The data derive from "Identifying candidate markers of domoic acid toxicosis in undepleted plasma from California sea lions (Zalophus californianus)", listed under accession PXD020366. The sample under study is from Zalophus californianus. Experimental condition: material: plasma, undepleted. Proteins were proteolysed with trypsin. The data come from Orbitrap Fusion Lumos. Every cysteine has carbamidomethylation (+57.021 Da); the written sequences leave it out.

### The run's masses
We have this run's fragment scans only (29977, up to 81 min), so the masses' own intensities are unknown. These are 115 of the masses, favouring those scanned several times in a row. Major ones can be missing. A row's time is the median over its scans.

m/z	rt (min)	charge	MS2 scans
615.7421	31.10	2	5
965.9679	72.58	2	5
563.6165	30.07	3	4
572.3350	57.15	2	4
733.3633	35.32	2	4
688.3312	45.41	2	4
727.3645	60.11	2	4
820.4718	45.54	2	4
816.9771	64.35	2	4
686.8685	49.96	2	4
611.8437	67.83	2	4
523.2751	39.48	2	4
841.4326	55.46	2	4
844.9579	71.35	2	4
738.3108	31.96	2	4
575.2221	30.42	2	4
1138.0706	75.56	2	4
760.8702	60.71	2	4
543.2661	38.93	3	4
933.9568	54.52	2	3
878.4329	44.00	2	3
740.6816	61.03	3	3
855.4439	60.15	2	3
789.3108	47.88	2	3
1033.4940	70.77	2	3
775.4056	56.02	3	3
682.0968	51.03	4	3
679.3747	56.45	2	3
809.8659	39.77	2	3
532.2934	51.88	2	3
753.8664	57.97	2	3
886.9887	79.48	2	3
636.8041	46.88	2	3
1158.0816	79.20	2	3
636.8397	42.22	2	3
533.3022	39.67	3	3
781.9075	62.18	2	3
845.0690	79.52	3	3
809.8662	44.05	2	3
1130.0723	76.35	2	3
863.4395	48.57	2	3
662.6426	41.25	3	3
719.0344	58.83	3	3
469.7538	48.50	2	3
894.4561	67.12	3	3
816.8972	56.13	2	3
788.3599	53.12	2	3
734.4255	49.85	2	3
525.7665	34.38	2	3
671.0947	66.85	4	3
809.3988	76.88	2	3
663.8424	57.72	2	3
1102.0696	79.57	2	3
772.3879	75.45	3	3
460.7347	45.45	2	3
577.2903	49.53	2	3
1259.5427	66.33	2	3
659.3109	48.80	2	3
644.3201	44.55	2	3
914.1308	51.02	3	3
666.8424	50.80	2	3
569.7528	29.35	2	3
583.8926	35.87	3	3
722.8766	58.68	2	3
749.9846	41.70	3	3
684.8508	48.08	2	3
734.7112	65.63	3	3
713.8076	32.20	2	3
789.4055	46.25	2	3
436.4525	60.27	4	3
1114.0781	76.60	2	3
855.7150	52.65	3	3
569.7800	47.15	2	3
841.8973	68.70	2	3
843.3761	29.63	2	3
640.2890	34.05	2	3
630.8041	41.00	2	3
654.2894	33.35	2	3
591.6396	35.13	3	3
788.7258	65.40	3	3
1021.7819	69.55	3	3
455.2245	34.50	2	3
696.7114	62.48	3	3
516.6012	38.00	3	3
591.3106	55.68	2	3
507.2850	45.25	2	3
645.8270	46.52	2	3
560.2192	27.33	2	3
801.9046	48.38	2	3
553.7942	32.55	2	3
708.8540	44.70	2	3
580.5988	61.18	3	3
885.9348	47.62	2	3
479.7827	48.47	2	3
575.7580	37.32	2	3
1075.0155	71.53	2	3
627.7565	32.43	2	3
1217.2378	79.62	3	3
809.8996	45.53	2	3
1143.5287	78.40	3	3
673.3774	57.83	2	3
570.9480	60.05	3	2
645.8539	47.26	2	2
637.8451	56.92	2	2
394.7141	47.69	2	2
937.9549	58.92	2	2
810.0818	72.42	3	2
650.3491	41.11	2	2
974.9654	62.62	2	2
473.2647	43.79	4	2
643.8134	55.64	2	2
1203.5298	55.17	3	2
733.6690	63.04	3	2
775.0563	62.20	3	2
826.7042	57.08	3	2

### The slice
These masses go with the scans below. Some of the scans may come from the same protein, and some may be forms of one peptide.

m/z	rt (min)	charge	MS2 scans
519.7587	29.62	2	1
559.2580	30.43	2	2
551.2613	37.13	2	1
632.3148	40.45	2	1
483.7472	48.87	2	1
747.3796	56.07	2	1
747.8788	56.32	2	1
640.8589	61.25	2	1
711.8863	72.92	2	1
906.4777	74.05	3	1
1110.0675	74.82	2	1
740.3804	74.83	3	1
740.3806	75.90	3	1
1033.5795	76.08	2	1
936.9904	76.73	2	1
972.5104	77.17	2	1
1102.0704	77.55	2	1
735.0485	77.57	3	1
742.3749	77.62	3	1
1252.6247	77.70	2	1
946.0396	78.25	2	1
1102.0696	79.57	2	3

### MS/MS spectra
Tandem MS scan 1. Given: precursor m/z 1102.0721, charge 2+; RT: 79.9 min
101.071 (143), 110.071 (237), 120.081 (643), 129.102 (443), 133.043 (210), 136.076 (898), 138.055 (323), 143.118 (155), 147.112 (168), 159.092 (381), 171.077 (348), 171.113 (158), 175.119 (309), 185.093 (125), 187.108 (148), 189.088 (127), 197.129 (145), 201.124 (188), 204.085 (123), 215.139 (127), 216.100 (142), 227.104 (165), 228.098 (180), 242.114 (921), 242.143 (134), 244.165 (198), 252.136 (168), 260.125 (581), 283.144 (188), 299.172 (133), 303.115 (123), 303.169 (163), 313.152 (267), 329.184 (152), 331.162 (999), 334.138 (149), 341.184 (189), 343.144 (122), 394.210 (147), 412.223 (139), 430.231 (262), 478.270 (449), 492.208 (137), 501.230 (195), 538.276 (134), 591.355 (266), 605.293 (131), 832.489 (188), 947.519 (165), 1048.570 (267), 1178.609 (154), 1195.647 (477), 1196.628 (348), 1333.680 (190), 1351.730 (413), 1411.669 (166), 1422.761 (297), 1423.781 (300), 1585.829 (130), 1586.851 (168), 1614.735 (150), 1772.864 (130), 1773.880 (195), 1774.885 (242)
Fragment annotation: Imm-Q 101.071, Imm-F 120.081, y1-H2O 129.102, Imm-Y 136.076, internal-AV-CO 143.118, y1 147.112, b2-H2O 171.077, internal-AV 171.113, internal-VS 187.108, b2 189.088, internal-LS 201.124, b3-H2O 242.114, b3 260.125, a4 303.169, b4-H2O 313.152, internal-AAVS 329.184, b4 331.162, b5-H2O 412.223, b5 430.231, y4 478.270, internal-FTDQ 492.208, y5 591.355, y7 832.489, y8 947.519, y9 1048.570, y10-NH3 1178.609, y10 1195.647, y12 1351.730, y13 1422.761, y14 1585.829
First choice: STAAVSTYAGVFTDQLLSMLK
Match probability: 0.99
Source protein: Apolipoprotein C-II (APOC2, A0A6J2F1S5)

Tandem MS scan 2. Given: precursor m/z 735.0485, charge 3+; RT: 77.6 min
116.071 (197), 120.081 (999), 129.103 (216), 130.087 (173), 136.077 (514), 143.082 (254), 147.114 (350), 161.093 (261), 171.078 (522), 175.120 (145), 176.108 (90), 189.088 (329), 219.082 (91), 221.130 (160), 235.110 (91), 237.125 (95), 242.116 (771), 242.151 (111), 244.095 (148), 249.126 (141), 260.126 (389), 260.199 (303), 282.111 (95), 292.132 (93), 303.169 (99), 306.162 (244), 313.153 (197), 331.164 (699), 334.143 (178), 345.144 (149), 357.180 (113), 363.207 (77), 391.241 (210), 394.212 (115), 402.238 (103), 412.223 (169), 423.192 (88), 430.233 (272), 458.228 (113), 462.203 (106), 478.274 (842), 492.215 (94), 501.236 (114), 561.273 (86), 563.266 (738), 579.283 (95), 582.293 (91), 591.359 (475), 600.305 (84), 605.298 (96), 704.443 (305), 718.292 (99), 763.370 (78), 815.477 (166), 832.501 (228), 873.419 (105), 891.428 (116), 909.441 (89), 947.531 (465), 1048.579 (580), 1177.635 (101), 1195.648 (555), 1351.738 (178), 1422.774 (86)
The same neutral mass as scan 1, at another charge, but 2 min earlier. Recurring here: that scan's y4, y5, y7, y8, y9, y10, y12 and y13.
Fragment annotation: Imm-F 120.081, y1-H2O 129.103, y1-NH3 130.087, Imm-Y 136.077, internal-AA 143.082, y1 147.114, a2 161.093, b2-H2O 171.078, b2 189.088, internal-SM 219.082, internal-FT-CO 221.130, internal-YA 235.110, b3-H2O 242.116, internal-QL 242.151, internal-DQ 244.095, internal-FT 249.126, b3 260.126, y2 260.199, internal-YAG 292.132, a4 303.169, b4-H2O 313.153, b4 331.164, internal-TDQ 345.144, internal-DQL 357.180, y3 391.241, a5 402.238, b5-H2O 412.223, internal-STYA 423.192, b5 430.233, internal-TDQL 458.228, y4 478.274, internal-FTDQ 492.215, y5 591.359, b7-H2O 600.305, y6 704.443, b8-H2O 763.370, y7-NH3 815.477, y7 832.501, b10-H2O 891.428, b10 909.441, y8 947.531, y9 1048.579, y10-H2O 1177.635, y10 1195.648, y12 1351.738, y13 1422.774
First choice: STAAVSTYAGVFTDQLLSMLK
Match probability: 0.99
Source protein: Apolipoprotein C-II (APOC2, A0A6J2F1S5)

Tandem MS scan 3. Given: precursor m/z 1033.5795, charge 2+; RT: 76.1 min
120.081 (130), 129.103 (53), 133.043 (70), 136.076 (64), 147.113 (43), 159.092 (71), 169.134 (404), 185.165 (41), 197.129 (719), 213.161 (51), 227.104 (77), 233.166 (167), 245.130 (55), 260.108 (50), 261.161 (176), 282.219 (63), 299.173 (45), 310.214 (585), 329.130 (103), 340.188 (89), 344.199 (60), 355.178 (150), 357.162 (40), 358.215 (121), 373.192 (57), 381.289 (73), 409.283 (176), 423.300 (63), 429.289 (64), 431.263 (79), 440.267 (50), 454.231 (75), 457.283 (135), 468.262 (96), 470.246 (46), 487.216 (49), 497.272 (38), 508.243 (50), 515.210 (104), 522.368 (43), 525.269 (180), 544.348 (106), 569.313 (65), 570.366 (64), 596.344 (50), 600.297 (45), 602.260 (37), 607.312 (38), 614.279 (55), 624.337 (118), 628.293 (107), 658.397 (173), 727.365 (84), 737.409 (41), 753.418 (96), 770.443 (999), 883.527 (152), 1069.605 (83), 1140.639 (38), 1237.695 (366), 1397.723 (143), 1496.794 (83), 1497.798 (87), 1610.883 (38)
Fragment annotation: Imm-F 120.081, y1-H2O 129.103, Imm-C(cam) 133.043, y1 147.113, Imm-W 159.092, a2 233.166, b2 261.161, internal-LNA 299.173, internal-PVI 310.214, internal-CPA 329.130, internal-IPE 340.188, internal-FPV 344.199, internal-PAW 355.178, internal-VCP 357.162, b3 358.215, internal-IVC 373.192, internal-PVIV 409.283, a4 429.289, y4 431.263, internal-PELN 454.231, b4 457.283, internal-PAWI 468.262, internal-IVCP 470.246, internal-CPAW 515.210, internal-PELNA 525.269, y5 544.348, internal-PVIVC 569.313, b5 570.366, internal-PELNAV 624.337, y7-NH3 753.418, y7 770.443, y8 883.527, y9 1069.605, y10 1140.639, y11 1237.695, y12 1397.723, y13 1496.794, y13 M+1 1497.798
First choice: LFPVIVCPAWIPELNAVK
Match probability: 0.99
Source protein: Xanthine dehydrogenase/oxidase (XDH, A0A6J2FE59)

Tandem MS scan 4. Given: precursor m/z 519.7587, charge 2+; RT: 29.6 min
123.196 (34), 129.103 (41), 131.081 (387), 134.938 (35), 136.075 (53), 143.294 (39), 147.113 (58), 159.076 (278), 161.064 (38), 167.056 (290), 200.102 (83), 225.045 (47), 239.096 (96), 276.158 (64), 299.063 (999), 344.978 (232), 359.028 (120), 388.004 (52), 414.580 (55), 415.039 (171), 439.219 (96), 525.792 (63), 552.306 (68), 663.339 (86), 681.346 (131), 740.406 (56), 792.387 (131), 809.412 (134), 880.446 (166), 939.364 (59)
Fragment annotation: y1-H2O 129.103, a2 131.081, Imm-Y 136.075, y1 147.113, b2 159.076, y2 276.158, y3 439.219, y4 552.306, y5-H2O 663.339, y5 681.346, y6-NH3 792.387, y6 809.412, y7 880.446
First choice: SAAQELYEK
Match probability: 0.99
Source protein: Apolipoprotein C-II (APOC2, A0A6J2F1S5)

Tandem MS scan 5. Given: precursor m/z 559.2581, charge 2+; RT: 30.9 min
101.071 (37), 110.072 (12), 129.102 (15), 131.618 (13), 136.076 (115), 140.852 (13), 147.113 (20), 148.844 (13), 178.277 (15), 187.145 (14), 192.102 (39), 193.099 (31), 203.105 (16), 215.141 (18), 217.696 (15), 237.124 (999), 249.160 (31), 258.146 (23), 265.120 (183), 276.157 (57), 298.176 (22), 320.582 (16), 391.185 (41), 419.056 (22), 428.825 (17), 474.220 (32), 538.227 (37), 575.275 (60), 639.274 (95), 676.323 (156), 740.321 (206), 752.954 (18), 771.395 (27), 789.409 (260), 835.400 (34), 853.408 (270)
Fragment annotation: Imm-Y 136.076, y1 147.113, internal-LT-CO 187.145, internal-TT 203.105, internal-LT 215.141, a2 237.124, y2-H2O 258.146, b2 265.120, y2 276.157, y3 391.185, y4-CH4SO 474.220, y4 538.227, y5-CH4SO 575.275, y5 639.274, y6-CH4SO 676.323, y6 740.321, y7-CH4SO 789.409, y7-H2O 835.400, y7 853.408
First choice: TYLTTM[Oxidation]DEK
Match probability: 0.99
Source protein: Apolipoprotein C-II (APOC2, A0A6J2F1S5)

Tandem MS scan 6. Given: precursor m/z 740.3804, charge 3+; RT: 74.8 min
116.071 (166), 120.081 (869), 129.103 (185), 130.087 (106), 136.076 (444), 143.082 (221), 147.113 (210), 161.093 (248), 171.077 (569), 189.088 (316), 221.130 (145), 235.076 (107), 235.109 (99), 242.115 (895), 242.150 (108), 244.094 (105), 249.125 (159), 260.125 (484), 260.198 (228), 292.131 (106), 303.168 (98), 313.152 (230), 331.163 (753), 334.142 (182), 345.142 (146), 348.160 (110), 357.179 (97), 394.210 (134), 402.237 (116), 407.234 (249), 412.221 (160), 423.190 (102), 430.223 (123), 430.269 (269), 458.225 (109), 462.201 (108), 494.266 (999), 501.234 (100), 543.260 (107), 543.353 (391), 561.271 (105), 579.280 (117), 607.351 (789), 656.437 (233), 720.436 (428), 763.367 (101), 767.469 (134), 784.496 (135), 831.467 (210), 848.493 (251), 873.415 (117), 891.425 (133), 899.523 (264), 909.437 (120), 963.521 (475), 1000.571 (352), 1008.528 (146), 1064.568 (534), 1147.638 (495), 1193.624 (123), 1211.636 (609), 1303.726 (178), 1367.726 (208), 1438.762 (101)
Against scan 1, this peptide measures about 15.99 Da heavier. Shared peaks include that scan's b2, b3, b4 and y1. Moved by the same mass: that scan's y4 to 494.266, y5 to 607.351, y7 to 848.493, y8 to 963.521, y9 to 1064.568.
Fragment annotation: Imm-F 120.081, y1-H2O 129.103, y1-NH3 130.087, Imm-Y 136.076, internal-AA 143.082, y1 147.113, a2 161.093, b2-H2O 171.077, b2 189.088, internal-FT-CO 221.130, internal-SM[Oxidation] 235.076, internal-YA 235.109, b3-H2O 242.115, internal-QL 242.150, internal-DQ 244.094, internal-FT 249.125, b3 260.125, y2 260.198, internal-YAG 292.131, a4 303.168, b4-H2O 313.152, b4 331.163, internal-TDQ 345.142, internal-LSM[Oxidation] 348.160, internal-DQL 357.179, y3 407.234, b5-H2O 412.221, internal-STYA 423.190, y4-CH4SO 430.269, internal-TDQL 458.225, y4 494.266, y5-CH4SO 543.353, y5 607.351, y6-CH4SO 656.437, y6 720.436, b8-H2O 763.367, y7-CH4SO 784.496, y7-NH3 831.467, y7 848.493, b10-H2O 891.425, y8-CH4SO 899.523, b10 909.437, y8 963.521, y9-CH4SO 1000.571, y9 1064.568, y10-CH4SO 1147.638, y10-H2O 1193.624, y10 1211.636, y12-CH4SO 1303.726, y12 1367.726, y13 1438.762
First choice: STAAVSTYAGVFTDQLLSM[Oxidation]LK
Match probability: 0.99
Source protein: Apolipoprotein C-II (APOC2, A0A6J2F1S5)

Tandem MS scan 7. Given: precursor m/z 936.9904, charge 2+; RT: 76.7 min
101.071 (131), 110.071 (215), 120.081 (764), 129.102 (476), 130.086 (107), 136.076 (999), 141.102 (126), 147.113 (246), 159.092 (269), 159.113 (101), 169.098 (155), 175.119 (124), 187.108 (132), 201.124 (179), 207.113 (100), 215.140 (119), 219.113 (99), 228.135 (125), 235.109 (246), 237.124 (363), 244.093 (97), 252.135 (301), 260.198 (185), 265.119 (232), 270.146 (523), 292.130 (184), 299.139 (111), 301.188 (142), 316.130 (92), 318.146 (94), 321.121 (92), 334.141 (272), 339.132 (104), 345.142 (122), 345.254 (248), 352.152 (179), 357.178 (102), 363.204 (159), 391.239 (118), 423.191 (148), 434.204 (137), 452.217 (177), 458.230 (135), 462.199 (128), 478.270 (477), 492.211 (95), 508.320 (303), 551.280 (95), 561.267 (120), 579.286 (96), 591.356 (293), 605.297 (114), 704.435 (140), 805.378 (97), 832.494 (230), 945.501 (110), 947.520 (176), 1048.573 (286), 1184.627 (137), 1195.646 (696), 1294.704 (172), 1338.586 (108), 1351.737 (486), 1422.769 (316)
Relative to scan 2, this peptide measures about 330.16 Da lighter. The peaks in common include scan 2's y5, y6, y7, y8, y9, y10, y12 and y13. Moved by the same mass: scan 2's b10 to 579.286 (b6 here).
Fragment annotation: Imm-Q 101.071, Imm-F 120.081, y1-H2O 129.102, y1-NH3 130.086, Imm-Y 136.076, y1 147.113, a2 159.113, b2-H2O 169.098, b2 187.108, internal-LS 201.124, internal-YA-CO 207.113, internal-AGV 228.135, internal-YA 235.109, internal-TY-CO 237.124, internal-DQ 244.093, y2 260.198, internal-TY 265.119, b3-H2O 270.146, internal-YAG 292.130, internal-STY-H2O 334.141, internal-TDQ 345.142, internal-STY 352.152, internal-DQL 357.178, y3 391.239, internal-STYA 423.191, y4 478.270, internal-FTDQ 492.211, a6 551.280, b6-H2O 561.267, b6 579.286, y5 591.356, y6 704.435, y7 832.494, y8 947.520, y9 1048.573, y10 1195.646, y11 1294.704, y12 1351.737, y13 1422.769
First choice: VSTYAGVFTDQLLSMLK
Match probability: 0.99
Source protein: Apolipoprotein C-II (APOC2, A0A6J2F1S5)

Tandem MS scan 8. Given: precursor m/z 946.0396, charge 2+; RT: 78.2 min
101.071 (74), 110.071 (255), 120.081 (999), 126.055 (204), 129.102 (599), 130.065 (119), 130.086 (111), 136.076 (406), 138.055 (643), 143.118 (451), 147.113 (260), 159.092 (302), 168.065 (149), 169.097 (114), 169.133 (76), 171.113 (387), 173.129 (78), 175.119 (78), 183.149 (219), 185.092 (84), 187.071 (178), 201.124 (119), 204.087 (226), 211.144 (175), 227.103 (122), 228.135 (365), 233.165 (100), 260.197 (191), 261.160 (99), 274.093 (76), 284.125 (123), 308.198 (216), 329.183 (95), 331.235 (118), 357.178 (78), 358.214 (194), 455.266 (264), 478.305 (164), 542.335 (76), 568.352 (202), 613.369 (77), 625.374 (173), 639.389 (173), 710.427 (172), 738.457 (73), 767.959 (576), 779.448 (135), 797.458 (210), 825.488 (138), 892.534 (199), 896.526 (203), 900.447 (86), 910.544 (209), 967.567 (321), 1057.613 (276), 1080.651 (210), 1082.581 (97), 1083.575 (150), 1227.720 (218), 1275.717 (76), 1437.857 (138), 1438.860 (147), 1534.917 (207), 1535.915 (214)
Fragment annotation: Imm-F 120.081, y1-H2O 129.102, y1-NH3 130.086, a2 143.118, y1 147.113, b2 171.113, internal-SI-CO 173.129, internal-PL-CO 183.149, internal-GE 187.071, internal-SI 201.124, internal-PL 211.144, internal-EP 227.103, b3 228.135, internal-LF-CO 233.165, y2 260.197, internal-LF 261.160, internal-GEP 284.125, internal-PPL 308.198, a4 329.183, y3 331.235, b4 357.178, internal-PLF 358.214, internal-PPLF 455.266, y4 478.305, internal-PLFLA 542.335, internal-PPLFL 568.352, y5 625.374, internal-PPLFLA 639.389, y13-H2O++ 710.427, y6 738.457, y14++ 767.959, y7 825.488, y8 896.526, y9 967.567, y10 1080.651, y11 1227.720, y13 1437.857, y13 M+1 1438.860, y14 1534.917, y14 M+1 1535.915
First choice: AVGEPPLFLAASIFFAIK
Match probability: 0.99
Source protein: Xanthine dehydrogenase/oxidase (XDH, A0A6J2FE59)

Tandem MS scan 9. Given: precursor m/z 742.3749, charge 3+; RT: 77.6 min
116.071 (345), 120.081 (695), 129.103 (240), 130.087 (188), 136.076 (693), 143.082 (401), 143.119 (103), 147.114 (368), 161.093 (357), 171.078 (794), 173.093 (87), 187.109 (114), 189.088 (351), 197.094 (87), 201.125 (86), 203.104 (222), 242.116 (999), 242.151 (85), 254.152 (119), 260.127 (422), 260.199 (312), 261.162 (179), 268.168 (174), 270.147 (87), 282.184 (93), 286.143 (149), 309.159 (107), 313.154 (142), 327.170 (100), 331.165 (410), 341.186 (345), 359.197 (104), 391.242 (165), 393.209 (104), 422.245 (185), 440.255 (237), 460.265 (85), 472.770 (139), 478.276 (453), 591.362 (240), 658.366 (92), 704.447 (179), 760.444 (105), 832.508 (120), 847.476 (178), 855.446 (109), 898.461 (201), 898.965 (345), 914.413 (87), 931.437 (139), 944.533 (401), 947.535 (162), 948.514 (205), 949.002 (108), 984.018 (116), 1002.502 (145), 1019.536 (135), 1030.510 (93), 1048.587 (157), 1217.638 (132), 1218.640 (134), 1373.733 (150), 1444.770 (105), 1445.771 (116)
Fragment annotation: none made
First choice: no reliable match

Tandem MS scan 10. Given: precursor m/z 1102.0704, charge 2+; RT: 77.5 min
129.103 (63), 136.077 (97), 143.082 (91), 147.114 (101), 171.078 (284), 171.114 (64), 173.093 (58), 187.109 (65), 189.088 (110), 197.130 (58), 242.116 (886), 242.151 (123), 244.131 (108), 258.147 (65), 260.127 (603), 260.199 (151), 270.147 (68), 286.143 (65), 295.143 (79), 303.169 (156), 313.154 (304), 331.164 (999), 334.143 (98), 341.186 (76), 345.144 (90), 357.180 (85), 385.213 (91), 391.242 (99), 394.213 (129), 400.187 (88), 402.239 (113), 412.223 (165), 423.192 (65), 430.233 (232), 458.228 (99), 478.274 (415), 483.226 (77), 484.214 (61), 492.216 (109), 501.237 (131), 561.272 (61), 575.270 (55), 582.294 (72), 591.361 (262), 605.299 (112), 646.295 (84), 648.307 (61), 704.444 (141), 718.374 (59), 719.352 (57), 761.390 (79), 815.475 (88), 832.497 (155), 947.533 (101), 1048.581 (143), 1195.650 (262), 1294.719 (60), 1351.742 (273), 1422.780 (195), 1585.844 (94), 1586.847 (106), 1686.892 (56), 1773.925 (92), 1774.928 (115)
Same neutral mass as scan 2, in a different charge state and at about the same time. The peaks in common include that scan's y5, y6, y7, y8, y9, y10, y12 and y13.
Fragment annotation: y1-H2O 129.103, Imm-Y 136.077, internal-AA 143.082, y1 147.114, b2-H2O 171.078, internal-AV 171.114, internal-TA 173.093, internal-VS 187.109, b2 189.088, b3-H2O 242.116, internal-QL 242.151, internal-TAA 244.131, internal-AVS 258.147, b3 260.127, y2 260.199, a4 303.169, b4-H2O 313.154, b4 331.164, internal-TDQ 345.144, internal-DQL 357.180, y3 391.242, a5 402.239, b5-H2O 412.223, internal-STYA 423.192, b5 430.233, internal-TDQL 458.228, y4 478.274, internal-FTDQ 492.216, y5 591.361, y6 704.444, y7-NH3 815.475, y7 832.497, y8 947.533, y9 1048.581, y10 1195.650, y11 1294.719, y12 1351.742, y13 1422.780, y14 1585.844, y14 M+1 1586.847, y15 1686.892, y16 1773.925, y16 M+1 1774.928
First choice: STAAVSTYAGVFTDQLLSMLK
Match probability: 0.99
Source protein: Apolipoprotein C-II (APOC2, A0A6J2F1S5)

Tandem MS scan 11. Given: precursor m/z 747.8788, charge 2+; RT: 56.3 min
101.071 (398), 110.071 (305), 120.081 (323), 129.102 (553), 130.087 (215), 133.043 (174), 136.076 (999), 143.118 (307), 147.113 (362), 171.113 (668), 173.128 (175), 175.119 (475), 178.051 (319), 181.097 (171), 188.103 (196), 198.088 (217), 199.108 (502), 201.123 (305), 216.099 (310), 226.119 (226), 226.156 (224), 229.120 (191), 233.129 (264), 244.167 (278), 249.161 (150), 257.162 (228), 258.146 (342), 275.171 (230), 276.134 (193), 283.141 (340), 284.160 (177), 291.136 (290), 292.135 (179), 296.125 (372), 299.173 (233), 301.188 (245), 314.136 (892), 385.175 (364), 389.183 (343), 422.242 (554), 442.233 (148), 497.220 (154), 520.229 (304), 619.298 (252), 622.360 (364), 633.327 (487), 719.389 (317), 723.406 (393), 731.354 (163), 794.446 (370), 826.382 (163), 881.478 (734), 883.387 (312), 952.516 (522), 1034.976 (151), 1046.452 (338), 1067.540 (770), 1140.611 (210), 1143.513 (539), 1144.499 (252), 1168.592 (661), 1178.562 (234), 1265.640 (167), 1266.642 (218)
Fragment annotation: Imm-Q 101.071, Imm-F 120.081, y1-H2O 129.102, y1-NH3 130.087, y1 147.113, a2 201.123, b2 229.120, y2-H2O 257.162, y2-NH3 258.146, y2 275.171, internal-DPT-H2O 296.125, internal-DPT 314.136, internal-PTDA 385.175, y3 422.242, y5 622.360, y12++ 633.327, y6 723.406, y7 794.446, y8 881.478, y9 952.516, y10 1067.540, y11 1168.592, y12 1265.640, y12 M+1 1266.642
First choice: LDPTDASATSLFQK picked at isotope +1
Match probability: 0.99
Source protein: Xanthine dehydrogenase/oxidase (XDH, A0A6J2FE59)

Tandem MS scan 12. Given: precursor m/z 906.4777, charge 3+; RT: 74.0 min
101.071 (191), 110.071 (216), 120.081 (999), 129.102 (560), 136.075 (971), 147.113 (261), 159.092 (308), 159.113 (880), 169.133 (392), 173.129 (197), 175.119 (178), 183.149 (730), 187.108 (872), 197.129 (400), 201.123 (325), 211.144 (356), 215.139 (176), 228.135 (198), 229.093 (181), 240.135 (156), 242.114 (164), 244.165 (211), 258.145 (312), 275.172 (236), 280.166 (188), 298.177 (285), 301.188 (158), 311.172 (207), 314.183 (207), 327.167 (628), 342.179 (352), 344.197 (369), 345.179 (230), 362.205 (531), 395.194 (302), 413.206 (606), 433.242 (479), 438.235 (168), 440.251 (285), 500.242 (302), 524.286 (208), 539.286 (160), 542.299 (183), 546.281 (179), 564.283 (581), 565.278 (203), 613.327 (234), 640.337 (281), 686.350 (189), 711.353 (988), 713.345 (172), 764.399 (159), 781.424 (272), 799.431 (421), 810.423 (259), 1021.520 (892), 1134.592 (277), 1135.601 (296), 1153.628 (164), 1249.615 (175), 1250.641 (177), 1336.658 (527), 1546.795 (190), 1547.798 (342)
Fragment annotation: Imm-F 120.081, y1-H2O 129.102, y1 147.113, a2 159.113, internal-PV-CO 169.133, internal-PI-CO 183.149, b2 187.108, internal-PV 197.129, y2-NH3 201.123, internal-PI 211.144, internal-IT 215.139, internal-NI 228.135, internal-GGN 229.093, b3-H2O 240.135, b3 258.145, y3 275.172, internal-SPI-H2O 280.166, internal-SPI 298.177, internal-NPV 311.172, b4-H2O 327.167, internal-IGGN 342.179, y4-H2O 344.197, b4 345.179, y4 362.205, internal-PISD 413.206, y5 433.242, b5-H2O 440.251, y6-H2O 546.281, y6 564.283, b8 686.350, y7 711.353, b9-H2O 781.424, b9 799.431, y8 810.423, y10 1021.520, y11 1134.592, y11 M+1 1135.601, b13-H2O 1153.628, y12 1249.615, y13 1336.658, y15 1546.795, y15 M+1 1547.798
First choice: SVASIGGNIITASPISDLNPVFMASGAK
Match probability: 0.99
Source protein: Xanthine dehydrogenase/oxidase (XDH, A0A6J2FE59)

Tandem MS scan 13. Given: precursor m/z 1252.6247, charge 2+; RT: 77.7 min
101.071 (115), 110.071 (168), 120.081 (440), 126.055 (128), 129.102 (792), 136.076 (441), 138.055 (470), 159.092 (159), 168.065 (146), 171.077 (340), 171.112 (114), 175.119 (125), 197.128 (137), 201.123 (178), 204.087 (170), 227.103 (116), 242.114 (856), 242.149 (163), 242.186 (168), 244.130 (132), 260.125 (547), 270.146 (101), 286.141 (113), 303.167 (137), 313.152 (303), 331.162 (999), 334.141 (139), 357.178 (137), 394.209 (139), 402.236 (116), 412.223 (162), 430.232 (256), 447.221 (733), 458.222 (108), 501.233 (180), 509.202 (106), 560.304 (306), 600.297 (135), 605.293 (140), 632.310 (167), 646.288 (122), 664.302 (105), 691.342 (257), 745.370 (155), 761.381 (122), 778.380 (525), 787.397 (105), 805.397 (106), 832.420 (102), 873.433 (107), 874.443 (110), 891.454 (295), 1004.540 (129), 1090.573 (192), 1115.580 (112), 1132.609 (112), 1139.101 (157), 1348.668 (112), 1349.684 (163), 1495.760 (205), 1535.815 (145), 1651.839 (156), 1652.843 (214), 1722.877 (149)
Fragment annotation: Imm-Q 101.071, Imm-F 120.081, Imm-Y 136.076, b2-H2O 171.077, internal-AV 171.112, internal-LS 201.123, b3-H2O 242.114, internal-QL 242.149, internal-LK 242.186, internal-TAA 244.130, b3 260.125, a4 303.167, b4-H2O 313.152, b4 331.162, internal-DQL 357.178, a5 402.236, b5-H2O 412.223, b5 430.232, y4 447.221, internal-TDQL 458.222, y5 560.304, b7-H2O 600.297, y6 691.342, y7 778.380, y8-NH3 874.443, y8 891.454, y9 1004.540, y10-NH3 1115.580, y10 1132.609, y12 1348.668, y13 1495.760, y15 1651.839, y15 M+1 1652.843, y16 1722.877
First choice: STAAVSTYAGVFTDQLLSMLKGDQ picked at isotope +1
Match probability: 0.99
Source protein: Apolipoprotein C-II (APOC2, A0A6J2F1S5)

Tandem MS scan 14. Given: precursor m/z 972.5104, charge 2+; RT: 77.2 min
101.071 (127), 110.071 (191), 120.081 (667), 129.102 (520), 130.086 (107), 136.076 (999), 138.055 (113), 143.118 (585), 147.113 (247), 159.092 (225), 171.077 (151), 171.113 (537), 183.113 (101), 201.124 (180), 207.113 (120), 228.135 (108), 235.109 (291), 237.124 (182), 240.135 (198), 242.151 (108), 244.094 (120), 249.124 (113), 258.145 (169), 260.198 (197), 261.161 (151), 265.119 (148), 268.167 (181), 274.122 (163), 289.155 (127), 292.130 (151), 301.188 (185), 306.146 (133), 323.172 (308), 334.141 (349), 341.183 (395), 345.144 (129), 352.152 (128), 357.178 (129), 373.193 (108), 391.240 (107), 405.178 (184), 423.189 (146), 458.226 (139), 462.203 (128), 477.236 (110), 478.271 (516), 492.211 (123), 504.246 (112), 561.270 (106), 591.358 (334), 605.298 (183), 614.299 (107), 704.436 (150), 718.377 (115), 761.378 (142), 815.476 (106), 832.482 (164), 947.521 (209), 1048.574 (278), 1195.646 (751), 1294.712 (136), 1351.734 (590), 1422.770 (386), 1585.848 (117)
Compared with scan 7, the neutral mass is about 71.04 Da heavier. The peaks in common include scan 7's y5, y6, y8, y9, y10, y11, y12 and y13. Shifted by that mass: that scan's b2 to 258.145 (b3 here).
Fragment annotation: Imm-Q 101.071, Imm-F 120.081, y1-H2O 129.102, y1-NH3 130.086, Imm-Y 136.076, a2 143.118, y1 147.113, b2 171.113, internal-LS-H2O 183.113, internal-LS 201.124, internal-YA-CO 207.113, internal-AGV 228.135, internal-YA 235.109, internal-TY-CO 237.124, b3-H2O 240.135, internal-QL 242.151, internal-DQ 244.094, internal-FT 249.124, b3 258.145, y2 260.198, internal-TY 265.119, internal-YAG 292.130, internal-STY-H2O 334.141, b4-H2O 341.183, internal-TDQ 345.144, internal-STY 352.152, internal-DQL 357.178, y3 391.240, internal-STYA 423.189, internal-TDQL 458.226, y4 478.271, internal-FTDQ 492.211, b5-H2O 504.246, y5 591.358, y6 704.436, y7-NH3 815.476, y8 947.521, y9 1048.574, y10 1195.646, y11 1294.712, y12 1351.734, y13 1422.770, y14 1585.848
First choice: AVSTYAGVFTDQLLSMLK
Match probability: 0.99
Source protein: Apolipoprotein C-II (APOC2, A0A6J2F1S5)

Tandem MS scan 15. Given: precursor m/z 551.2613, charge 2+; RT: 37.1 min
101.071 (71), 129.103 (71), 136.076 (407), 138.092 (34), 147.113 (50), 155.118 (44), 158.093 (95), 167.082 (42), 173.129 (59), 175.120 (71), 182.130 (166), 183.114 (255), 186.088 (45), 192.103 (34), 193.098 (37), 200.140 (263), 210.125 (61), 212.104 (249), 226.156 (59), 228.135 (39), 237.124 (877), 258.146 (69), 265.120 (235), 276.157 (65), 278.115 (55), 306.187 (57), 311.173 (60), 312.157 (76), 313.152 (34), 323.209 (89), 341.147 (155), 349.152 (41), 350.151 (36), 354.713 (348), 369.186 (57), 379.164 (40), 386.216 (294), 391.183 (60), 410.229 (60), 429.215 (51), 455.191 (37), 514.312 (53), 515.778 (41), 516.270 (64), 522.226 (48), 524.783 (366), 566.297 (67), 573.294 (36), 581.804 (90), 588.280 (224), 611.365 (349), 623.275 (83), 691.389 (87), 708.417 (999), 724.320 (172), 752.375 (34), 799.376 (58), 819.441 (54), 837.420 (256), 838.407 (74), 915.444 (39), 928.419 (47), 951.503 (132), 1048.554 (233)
Relative to scan 5, this peptide measures about 15.99 Da lighter. Recurring here: scan 5's b2, y1, y2 and y3. Shifted by that mass: that scan's y4 to 522.226, y5 to 623.275, y6 to 724.320.
Fragment annotation: y1-H2O 129.103, Imm-Y 136.076, y1 147.113, a2 237.124, y2-H2O 258.146, b2 265.120, y2 276.157, y3 391.183, y4 522.226, y5 623.275, y6 724.320
First choice: TYLTTMDEK
Match probability: 0.99
Source protein: Apolipoprotein C-II (APOC2, A0A6J2F1S5)

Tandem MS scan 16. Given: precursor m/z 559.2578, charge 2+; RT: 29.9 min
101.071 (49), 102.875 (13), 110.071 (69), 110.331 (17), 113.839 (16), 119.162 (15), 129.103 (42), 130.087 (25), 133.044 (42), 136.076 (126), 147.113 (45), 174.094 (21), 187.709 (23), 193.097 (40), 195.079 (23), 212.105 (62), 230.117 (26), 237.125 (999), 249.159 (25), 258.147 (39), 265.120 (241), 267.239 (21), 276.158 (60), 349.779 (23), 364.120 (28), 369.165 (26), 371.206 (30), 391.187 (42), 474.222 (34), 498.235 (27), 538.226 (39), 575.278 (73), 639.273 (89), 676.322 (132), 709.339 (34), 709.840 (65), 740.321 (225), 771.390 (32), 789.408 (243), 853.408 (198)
The same precursor as scan 5. Recurring here: that scan's b2, y1, y2, y3, y4, y5, y6 and y7.
Fragment annotation: y1-H2O 129.103, y1-NH3 130.087, Imm-Y 136.076, y1 147.113, a2 237.125, y2-H2O 258.147, b2 265.120, y2 276.158, internal-TM[Oxidation]D 364.120, y3 391.187, y4-CH4SO 474.222, y4 538.226, y5-CH4SO 575.278, y5 639.273, y6-CH4SO 676.322, b6-H2O 709.339, y6 740.321, y7-CH4SO 789.408, y7 853.408
First choice: TYLTTM[Oxidation]DEK
Match probability: 0.99
Source protein: Apolipoprotein C-II (APOC2, A0A6J2F1S5)

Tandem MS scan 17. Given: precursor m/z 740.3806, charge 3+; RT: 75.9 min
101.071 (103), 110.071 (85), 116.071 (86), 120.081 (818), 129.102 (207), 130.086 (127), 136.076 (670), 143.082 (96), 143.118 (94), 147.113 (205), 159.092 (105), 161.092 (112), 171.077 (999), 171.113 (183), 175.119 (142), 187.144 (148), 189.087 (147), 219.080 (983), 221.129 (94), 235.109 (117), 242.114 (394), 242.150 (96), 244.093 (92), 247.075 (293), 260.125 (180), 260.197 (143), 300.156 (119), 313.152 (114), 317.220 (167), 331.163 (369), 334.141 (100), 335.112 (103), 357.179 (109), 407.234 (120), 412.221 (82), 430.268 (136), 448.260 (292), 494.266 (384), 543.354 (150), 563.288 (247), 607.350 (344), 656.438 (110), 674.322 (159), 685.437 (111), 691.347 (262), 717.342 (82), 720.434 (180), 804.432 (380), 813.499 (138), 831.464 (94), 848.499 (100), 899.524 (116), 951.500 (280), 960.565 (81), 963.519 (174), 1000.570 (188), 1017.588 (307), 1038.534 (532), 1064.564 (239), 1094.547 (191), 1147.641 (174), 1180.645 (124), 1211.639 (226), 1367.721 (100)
Same precursor as scan 6. The peaks in common include scan 6's y4, y5, y6, y7, y8, y9, y10 and y12.
Fragment annotation: Imm-Q 101.071, Imm-F 120.081, y1-H2O 129.102, y1-NH3 130.086, Imm-Y 136.076, internal-AA 143.082, internal-AV-CO 143.118, y1 147.113, a2 161.092, b2-H2O 171.077, internal-AV 171.113, b2 189.087, internal-YA 235.109, b3-H2O 242.114, internal-QL 242.150, internal-DQ 244.093, b3 260.125, y2 260.197, b4-H2O 313.152, b4 331.163, internal-DQL 357.179, y3 407.234, b5-H2O 412.221, y4-CH4SO 430.268, y4 494.266, y5-CH4SO 543.354, y5 607.350, y6-CH4SO 656.438, y6 720.434, y7-NH3 831.464, y7 848.499, y8-CH4SO 899.524, y8 963.519, y9-CH4SO 1000.570, y9 1064.564, y10-CH4SO 1147.641, y10 1211.639, y12 1367.721
First choice: STAAVSTYAGVFTDQLLSM[Oxidation]LK
Match probability: 0.99
Source protein: Apolipoprotein C-II (APOC2, A0A6J2F1S5)

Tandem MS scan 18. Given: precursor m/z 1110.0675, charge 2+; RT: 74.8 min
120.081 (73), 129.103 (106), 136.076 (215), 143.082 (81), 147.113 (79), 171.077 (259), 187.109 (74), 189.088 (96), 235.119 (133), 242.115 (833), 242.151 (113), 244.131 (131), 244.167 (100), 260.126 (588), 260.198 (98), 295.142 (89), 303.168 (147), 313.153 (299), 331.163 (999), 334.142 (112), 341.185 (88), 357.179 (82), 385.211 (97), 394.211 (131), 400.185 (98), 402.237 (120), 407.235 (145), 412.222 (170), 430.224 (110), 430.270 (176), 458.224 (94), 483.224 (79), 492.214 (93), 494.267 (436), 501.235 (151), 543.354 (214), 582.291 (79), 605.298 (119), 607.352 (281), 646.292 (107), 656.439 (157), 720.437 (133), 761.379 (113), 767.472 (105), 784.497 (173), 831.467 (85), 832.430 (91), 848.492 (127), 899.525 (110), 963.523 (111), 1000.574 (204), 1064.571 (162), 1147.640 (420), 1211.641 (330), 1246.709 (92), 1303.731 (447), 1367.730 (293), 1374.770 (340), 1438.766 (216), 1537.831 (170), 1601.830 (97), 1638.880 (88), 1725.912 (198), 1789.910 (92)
Same neutral mass as scan 17, in a different charge state. Shared peaks include scan 17's y4, y5, y6, y7, y8, y9, y10 and y12.
Fragment annotation: Imm-F 120.081, y1-H2O 129.103, Imm-Y 136.076, internal-AA 143.082, y1 147.113, b2-H2O 171.077, internal-VS 187.109, b2 189.088, b3-H2O 242.115, internal-QL 242.151, internal-TAA 244.131, b3 260.126, y2 260.198, a4 303.168, b4-H2O 313.153, b4 331.163, internal-DQL 357.179, y3 407.235, b5-H2O 412.222, y4-CH4SO 430.270, internal-TDQL 458.224, internal-FTDQ 492.214, y4 494.267, y5-CH4SO 543.354, y5 607.352, y6-CH4SO 656.439, y6 720.437, y7-CH4SO 784.497, y7-NH3 831.467, y7 848.492, y8-CH4SO 899.525, y8 963.523, y9-CH4SO 1000.574, y9 1064.571, y10-CH4SO 1147.640, y10 1211.641, y11-CH4SO 1246.709, y12-CH4SO 1303.731, y12 1367.730, y13-CH4SO 1374.770, y13 1438.766, y14-CH4SO 1537.831, y14 1601.830, y15-CH4SO 1638.880, y16-CH4SO 1725.912, y16 1789.910
First choice: STAAVSTYAGVFTDQLLSM[Oxidation]LK
Match probability: 0.99
Source protein: Apolipoprotein C-II (APOC2, A0A6J2F1S5)

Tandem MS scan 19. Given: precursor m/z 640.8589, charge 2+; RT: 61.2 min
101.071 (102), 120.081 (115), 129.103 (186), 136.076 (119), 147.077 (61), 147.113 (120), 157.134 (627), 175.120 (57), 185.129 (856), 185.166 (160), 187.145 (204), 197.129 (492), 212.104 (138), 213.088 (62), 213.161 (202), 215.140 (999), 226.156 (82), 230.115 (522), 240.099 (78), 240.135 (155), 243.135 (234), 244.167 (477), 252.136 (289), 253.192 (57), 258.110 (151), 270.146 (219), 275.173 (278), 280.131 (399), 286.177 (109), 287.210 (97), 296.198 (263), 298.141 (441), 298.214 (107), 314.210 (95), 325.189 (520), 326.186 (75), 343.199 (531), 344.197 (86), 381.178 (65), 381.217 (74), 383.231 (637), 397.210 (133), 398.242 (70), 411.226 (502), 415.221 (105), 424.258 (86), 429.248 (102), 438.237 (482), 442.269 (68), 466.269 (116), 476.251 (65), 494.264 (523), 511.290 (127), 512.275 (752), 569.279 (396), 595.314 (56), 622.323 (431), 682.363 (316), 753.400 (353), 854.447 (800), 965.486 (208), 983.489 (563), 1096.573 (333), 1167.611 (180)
Fragment annotation: Imm-F 120.081, a2 157.134, y1 175.120, b2 185.129, b3 298.214, b5-H2O 466.269, y4-H2O 476.251, y4 494.264, y7 854.447, y8-H2O 965.486, y8 983.489, y9 1096.573
First choice: AILQ[Deamidated]GFRTFAR
Match probability: 0.80
Not ruled out: AILQGFR[Deamidated]TFAR [0.20]
Too few site-determining ions to place the modification firmly.
Source protein: Xanthine dehydrogenase/oxidase (XDH, A0A6J2FE59)

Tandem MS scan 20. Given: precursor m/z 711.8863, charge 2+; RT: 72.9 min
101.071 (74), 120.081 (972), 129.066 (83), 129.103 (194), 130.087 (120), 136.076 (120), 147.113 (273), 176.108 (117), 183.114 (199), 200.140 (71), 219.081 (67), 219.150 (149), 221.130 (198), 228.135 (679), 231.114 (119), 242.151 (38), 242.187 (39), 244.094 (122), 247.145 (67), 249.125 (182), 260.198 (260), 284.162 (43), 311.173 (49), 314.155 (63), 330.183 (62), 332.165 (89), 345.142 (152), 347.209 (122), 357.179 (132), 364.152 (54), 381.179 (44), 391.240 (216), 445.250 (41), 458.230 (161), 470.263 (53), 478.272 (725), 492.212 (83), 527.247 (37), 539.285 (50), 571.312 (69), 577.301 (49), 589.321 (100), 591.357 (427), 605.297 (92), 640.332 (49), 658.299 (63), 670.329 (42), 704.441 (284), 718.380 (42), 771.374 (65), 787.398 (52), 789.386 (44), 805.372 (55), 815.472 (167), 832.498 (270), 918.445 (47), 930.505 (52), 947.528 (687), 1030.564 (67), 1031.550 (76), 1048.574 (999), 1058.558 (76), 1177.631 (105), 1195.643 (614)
Compared with scan 7, this peptide measures about 450.21 Da lighter. Recurring here: scan 7's y3, y4, y5, y6, y7, y8, y9 and y10.
Fragment annotation: a2 101.071, Imm-F 120.081, b2 129.066, y1-H2O 129.103, y1-NH3 130.087, y1 147.113, a3 200.140, internal-SM 219.081, internal-VF-CO 219.150, internal-FT-CO 221.130, b3 228.135, internal-FT-H2O 231.114, internal-QL 242.151, y2-H2O 242.187, internal-DQ 244.094, internal-VF 247.145, internal-FT 249.125, y2 260.198, internal-LSM-H2O 314.155, internal-LSM 332.165, internal-TDQ 345.142, internal-DQL 357.179, internal-FTD 364.152, y3 391.240, internal-LLSM 445.250, internal-TDQL 458.230, internal-DQLL 470.263, y4 478.272, internal-FTDQ 492.212, y10-H2O++ 589.321, y5 591.357, y6 704.441, y7-NH3 815.472, y7 832.498, y8-NH3 930.505, y8 947.528, y9-H2O 1030.564, y9-NH3 1031.550, y9 1048.574, y10-H2O 1177.631, y10 1195.643
First choice: AGVFTDQLLSMLK
Match probability: 0.99
Source protein: Apolipoprotein C-II (APOC2, A0A6J2F1S5)

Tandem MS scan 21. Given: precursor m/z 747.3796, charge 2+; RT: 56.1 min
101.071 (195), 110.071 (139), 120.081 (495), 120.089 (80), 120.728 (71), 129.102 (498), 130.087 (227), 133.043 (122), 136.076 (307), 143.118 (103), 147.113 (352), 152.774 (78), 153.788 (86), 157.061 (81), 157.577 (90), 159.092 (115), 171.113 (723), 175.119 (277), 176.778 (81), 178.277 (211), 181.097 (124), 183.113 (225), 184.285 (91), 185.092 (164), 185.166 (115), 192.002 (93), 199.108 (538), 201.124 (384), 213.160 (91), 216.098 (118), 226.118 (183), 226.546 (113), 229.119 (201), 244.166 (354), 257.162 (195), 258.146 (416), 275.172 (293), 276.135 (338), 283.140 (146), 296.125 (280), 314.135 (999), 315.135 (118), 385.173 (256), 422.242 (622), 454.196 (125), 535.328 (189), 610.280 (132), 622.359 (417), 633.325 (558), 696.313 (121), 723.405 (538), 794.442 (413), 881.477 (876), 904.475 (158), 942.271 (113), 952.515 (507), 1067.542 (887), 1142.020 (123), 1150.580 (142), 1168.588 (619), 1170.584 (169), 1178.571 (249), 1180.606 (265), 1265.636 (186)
Fragment annotation: Imm-Q 101.071, Imm-F 120.081, y1-H2O 129.102, y1-NH3 130.087, y1 147.113, internal-PT-CO 171.113, internal-PT-H2O 181.097, internal-PT 199.108, a2 201.124, b2 229.119, y2-H2O 257.162, y2-NH3 258.146, y2 275.172, internal-FQ 276.135, internal-DPT-H2O 296.125, internal-DPT 314.135, internal-PTDA 385.173, y3 422.242, y4 535.328, y5 622.359, y12++ 633.325, y6 723.405, y7 794.442, y8 881.477, y9 952.515, y10 1067.542, y11-H2O 1150.580, y11 1168.588, y12 1265.636
First choice: LDPTDASATSLFQK
Match probability: 0.99
Source protein: Xanthine dehydrogenase/oxidase (XDH, A0A6J2FE59)

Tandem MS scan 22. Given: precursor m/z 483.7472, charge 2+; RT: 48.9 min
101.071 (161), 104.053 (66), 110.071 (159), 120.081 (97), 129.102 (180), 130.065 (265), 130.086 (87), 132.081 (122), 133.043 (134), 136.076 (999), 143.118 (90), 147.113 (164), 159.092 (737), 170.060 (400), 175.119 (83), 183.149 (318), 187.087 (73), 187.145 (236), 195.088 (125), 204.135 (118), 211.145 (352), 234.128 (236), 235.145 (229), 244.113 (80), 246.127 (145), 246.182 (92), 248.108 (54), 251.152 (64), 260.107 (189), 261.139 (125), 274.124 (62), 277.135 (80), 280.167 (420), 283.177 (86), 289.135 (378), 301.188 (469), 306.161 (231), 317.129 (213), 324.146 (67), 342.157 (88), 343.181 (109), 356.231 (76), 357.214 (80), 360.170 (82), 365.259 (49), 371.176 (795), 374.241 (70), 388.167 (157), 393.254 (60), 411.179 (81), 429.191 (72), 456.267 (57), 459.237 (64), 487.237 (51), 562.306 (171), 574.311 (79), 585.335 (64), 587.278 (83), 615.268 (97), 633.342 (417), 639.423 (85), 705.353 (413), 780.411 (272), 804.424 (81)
Fragment annotation: Imm-Q 101.071, Imm-M 104.053, Imm-F 120.081, y1-H2O 129.102, y1-NH3 130.086, y1 147.113, Imm-W 159.092, y2 246.182, internal-AGM 260.107, a2 306.161, internal-GMQ 317.129, y3-H2O 356.231, y3-NH3 357.214, y3 374.241, internal-AGMQ 388.167, y5 562.306, y6 633.342, y7 780.411
First choice: WFAGMQVK
Match probability: 0.99
Source protein: Xanthine dehydrogenase/oxidase (XDH, A0A6J2FE59)

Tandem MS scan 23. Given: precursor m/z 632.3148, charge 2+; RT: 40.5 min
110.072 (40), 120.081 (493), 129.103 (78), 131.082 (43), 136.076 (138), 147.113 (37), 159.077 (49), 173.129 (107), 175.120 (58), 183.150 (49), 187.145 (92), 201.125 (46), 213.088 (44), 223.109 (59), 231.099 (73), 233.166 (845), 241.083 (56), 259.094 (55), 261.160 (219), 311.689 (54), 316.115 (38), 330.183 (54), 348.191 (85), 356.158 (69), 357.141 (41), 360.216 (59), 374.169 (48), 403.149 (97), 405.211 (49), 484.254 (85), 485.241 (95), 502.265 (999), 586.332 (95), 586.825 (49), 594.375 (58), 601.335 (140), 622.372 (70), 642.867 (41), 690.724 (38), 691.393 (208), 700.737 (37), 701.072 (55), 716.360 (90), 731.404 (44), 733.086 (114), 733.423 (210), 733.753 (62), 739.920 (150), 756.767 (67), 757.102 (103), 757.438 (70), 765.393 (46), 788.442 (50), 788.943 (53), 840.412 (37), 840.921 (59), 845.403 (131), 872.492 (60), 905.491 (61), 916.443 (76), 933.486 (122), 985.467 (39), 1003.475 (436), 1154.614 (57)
Fragment annotation: Imm-F 120.081, y1-H2O 129.103, internal-SA-CO 131.082, y1 147.113, internal-SA 159.077, internal-IS-CO 173.129, internal-IS 201.125, a2 233.166, b2 261.160, internal-AED 316.115, b3-H2O 330.183, b3 348.191, internal-PGSN 356.158, internal-SAED 403.149, y4 405.211, y5-H2O 484.254, y5-NH3 485.241, y5 502.265, y6 601.335, y7 716.360, y8 845.403, b9 916.443, b10-H2O 985.467, b10 1003.475
First choice: FISAEDVPGSNK
Match probability: 0.99
Source protein: Xanthine dehydrogenase/oxidase (XDH, A0A6J2FE59)

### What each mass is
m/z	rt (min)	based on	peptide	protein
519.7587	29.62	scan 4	SAAQELYEK	APOC2
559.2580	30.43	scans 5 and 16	TYLTTM[Oxidation]DEK	APOC2
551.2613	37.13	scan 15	TYLTTMDEK	APOC2
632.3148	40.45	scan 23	FISAEDVPGSNK	XDH
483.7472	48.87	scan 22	WFAGMQVK	XDH
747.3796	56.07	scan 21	LDPTDASATSLFQK	XDH
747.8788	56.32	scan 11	LDPTDASATSLFQK picked at isotope +1	XDH
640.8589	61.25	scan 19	AILQ[Deamidated]GFRTFAR (site uncertain)	XDH
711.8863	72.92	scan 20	AGVFTDQLLSMLK	APOC2
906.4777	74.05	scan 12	SVASIGGNIITASPISDLNPVFMASGAK	XDH
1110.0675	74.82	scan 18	STAAVSTYAGVFTDQLLSM[Oxidation]LK	APOC2
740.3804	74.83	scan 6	STAAVSTYAGVFTDQLLSM[Oxidation]LK	APOC2
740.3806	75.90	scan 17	STAAVSTYAGVFTDQLLSM[Oxidation]LK	APOC2
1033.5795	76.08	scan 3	LFPVIVCPAWIPELNAVK	XDH
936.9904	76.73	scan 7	VSTYAGVFTDQLLSMLK	APOC2
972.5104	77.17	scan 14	AVSTYAGVFTDQLLSMLK	APOC2
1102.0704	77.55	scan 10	STAAVSTYAGVFTDQLLSMLK	APOC2
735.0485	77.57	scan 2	STAAVSTYAGVFTDQLLSMLK	APOC2
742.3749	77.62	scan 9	unknown	-
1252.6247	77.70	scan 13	STAAVSTYAGVFTDQLLSMLKGDQ picked at isotope +1	APOC2
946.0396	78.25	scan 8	AVGEPPLFLAASIFFAIK	XDH
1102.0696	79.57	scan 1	STAAVSTYAGVFTDQLLSMLK	APOC2

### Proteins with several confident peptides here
- Scans 1, 2, 4, 5, 6, 7, 10, 13, 14, 15, 16, 17, 18 and 20: 7 peptides of Apolipoprotein C-II (APOC2, A0A6J2F1S5). These scans cover residues 53-70 and 78-101 of its 101 residues.
- Scans 3, 8, 11, 12, 19, 21, 22 and 23: 7 peptides of Xanthine dehydrogenase/oxidase (XDH, A0A6J2FE59). These scans cover residues 155-165, 274-291, 336-371, 539-552, 635-646 and 1259-1276 of its 1333 residues.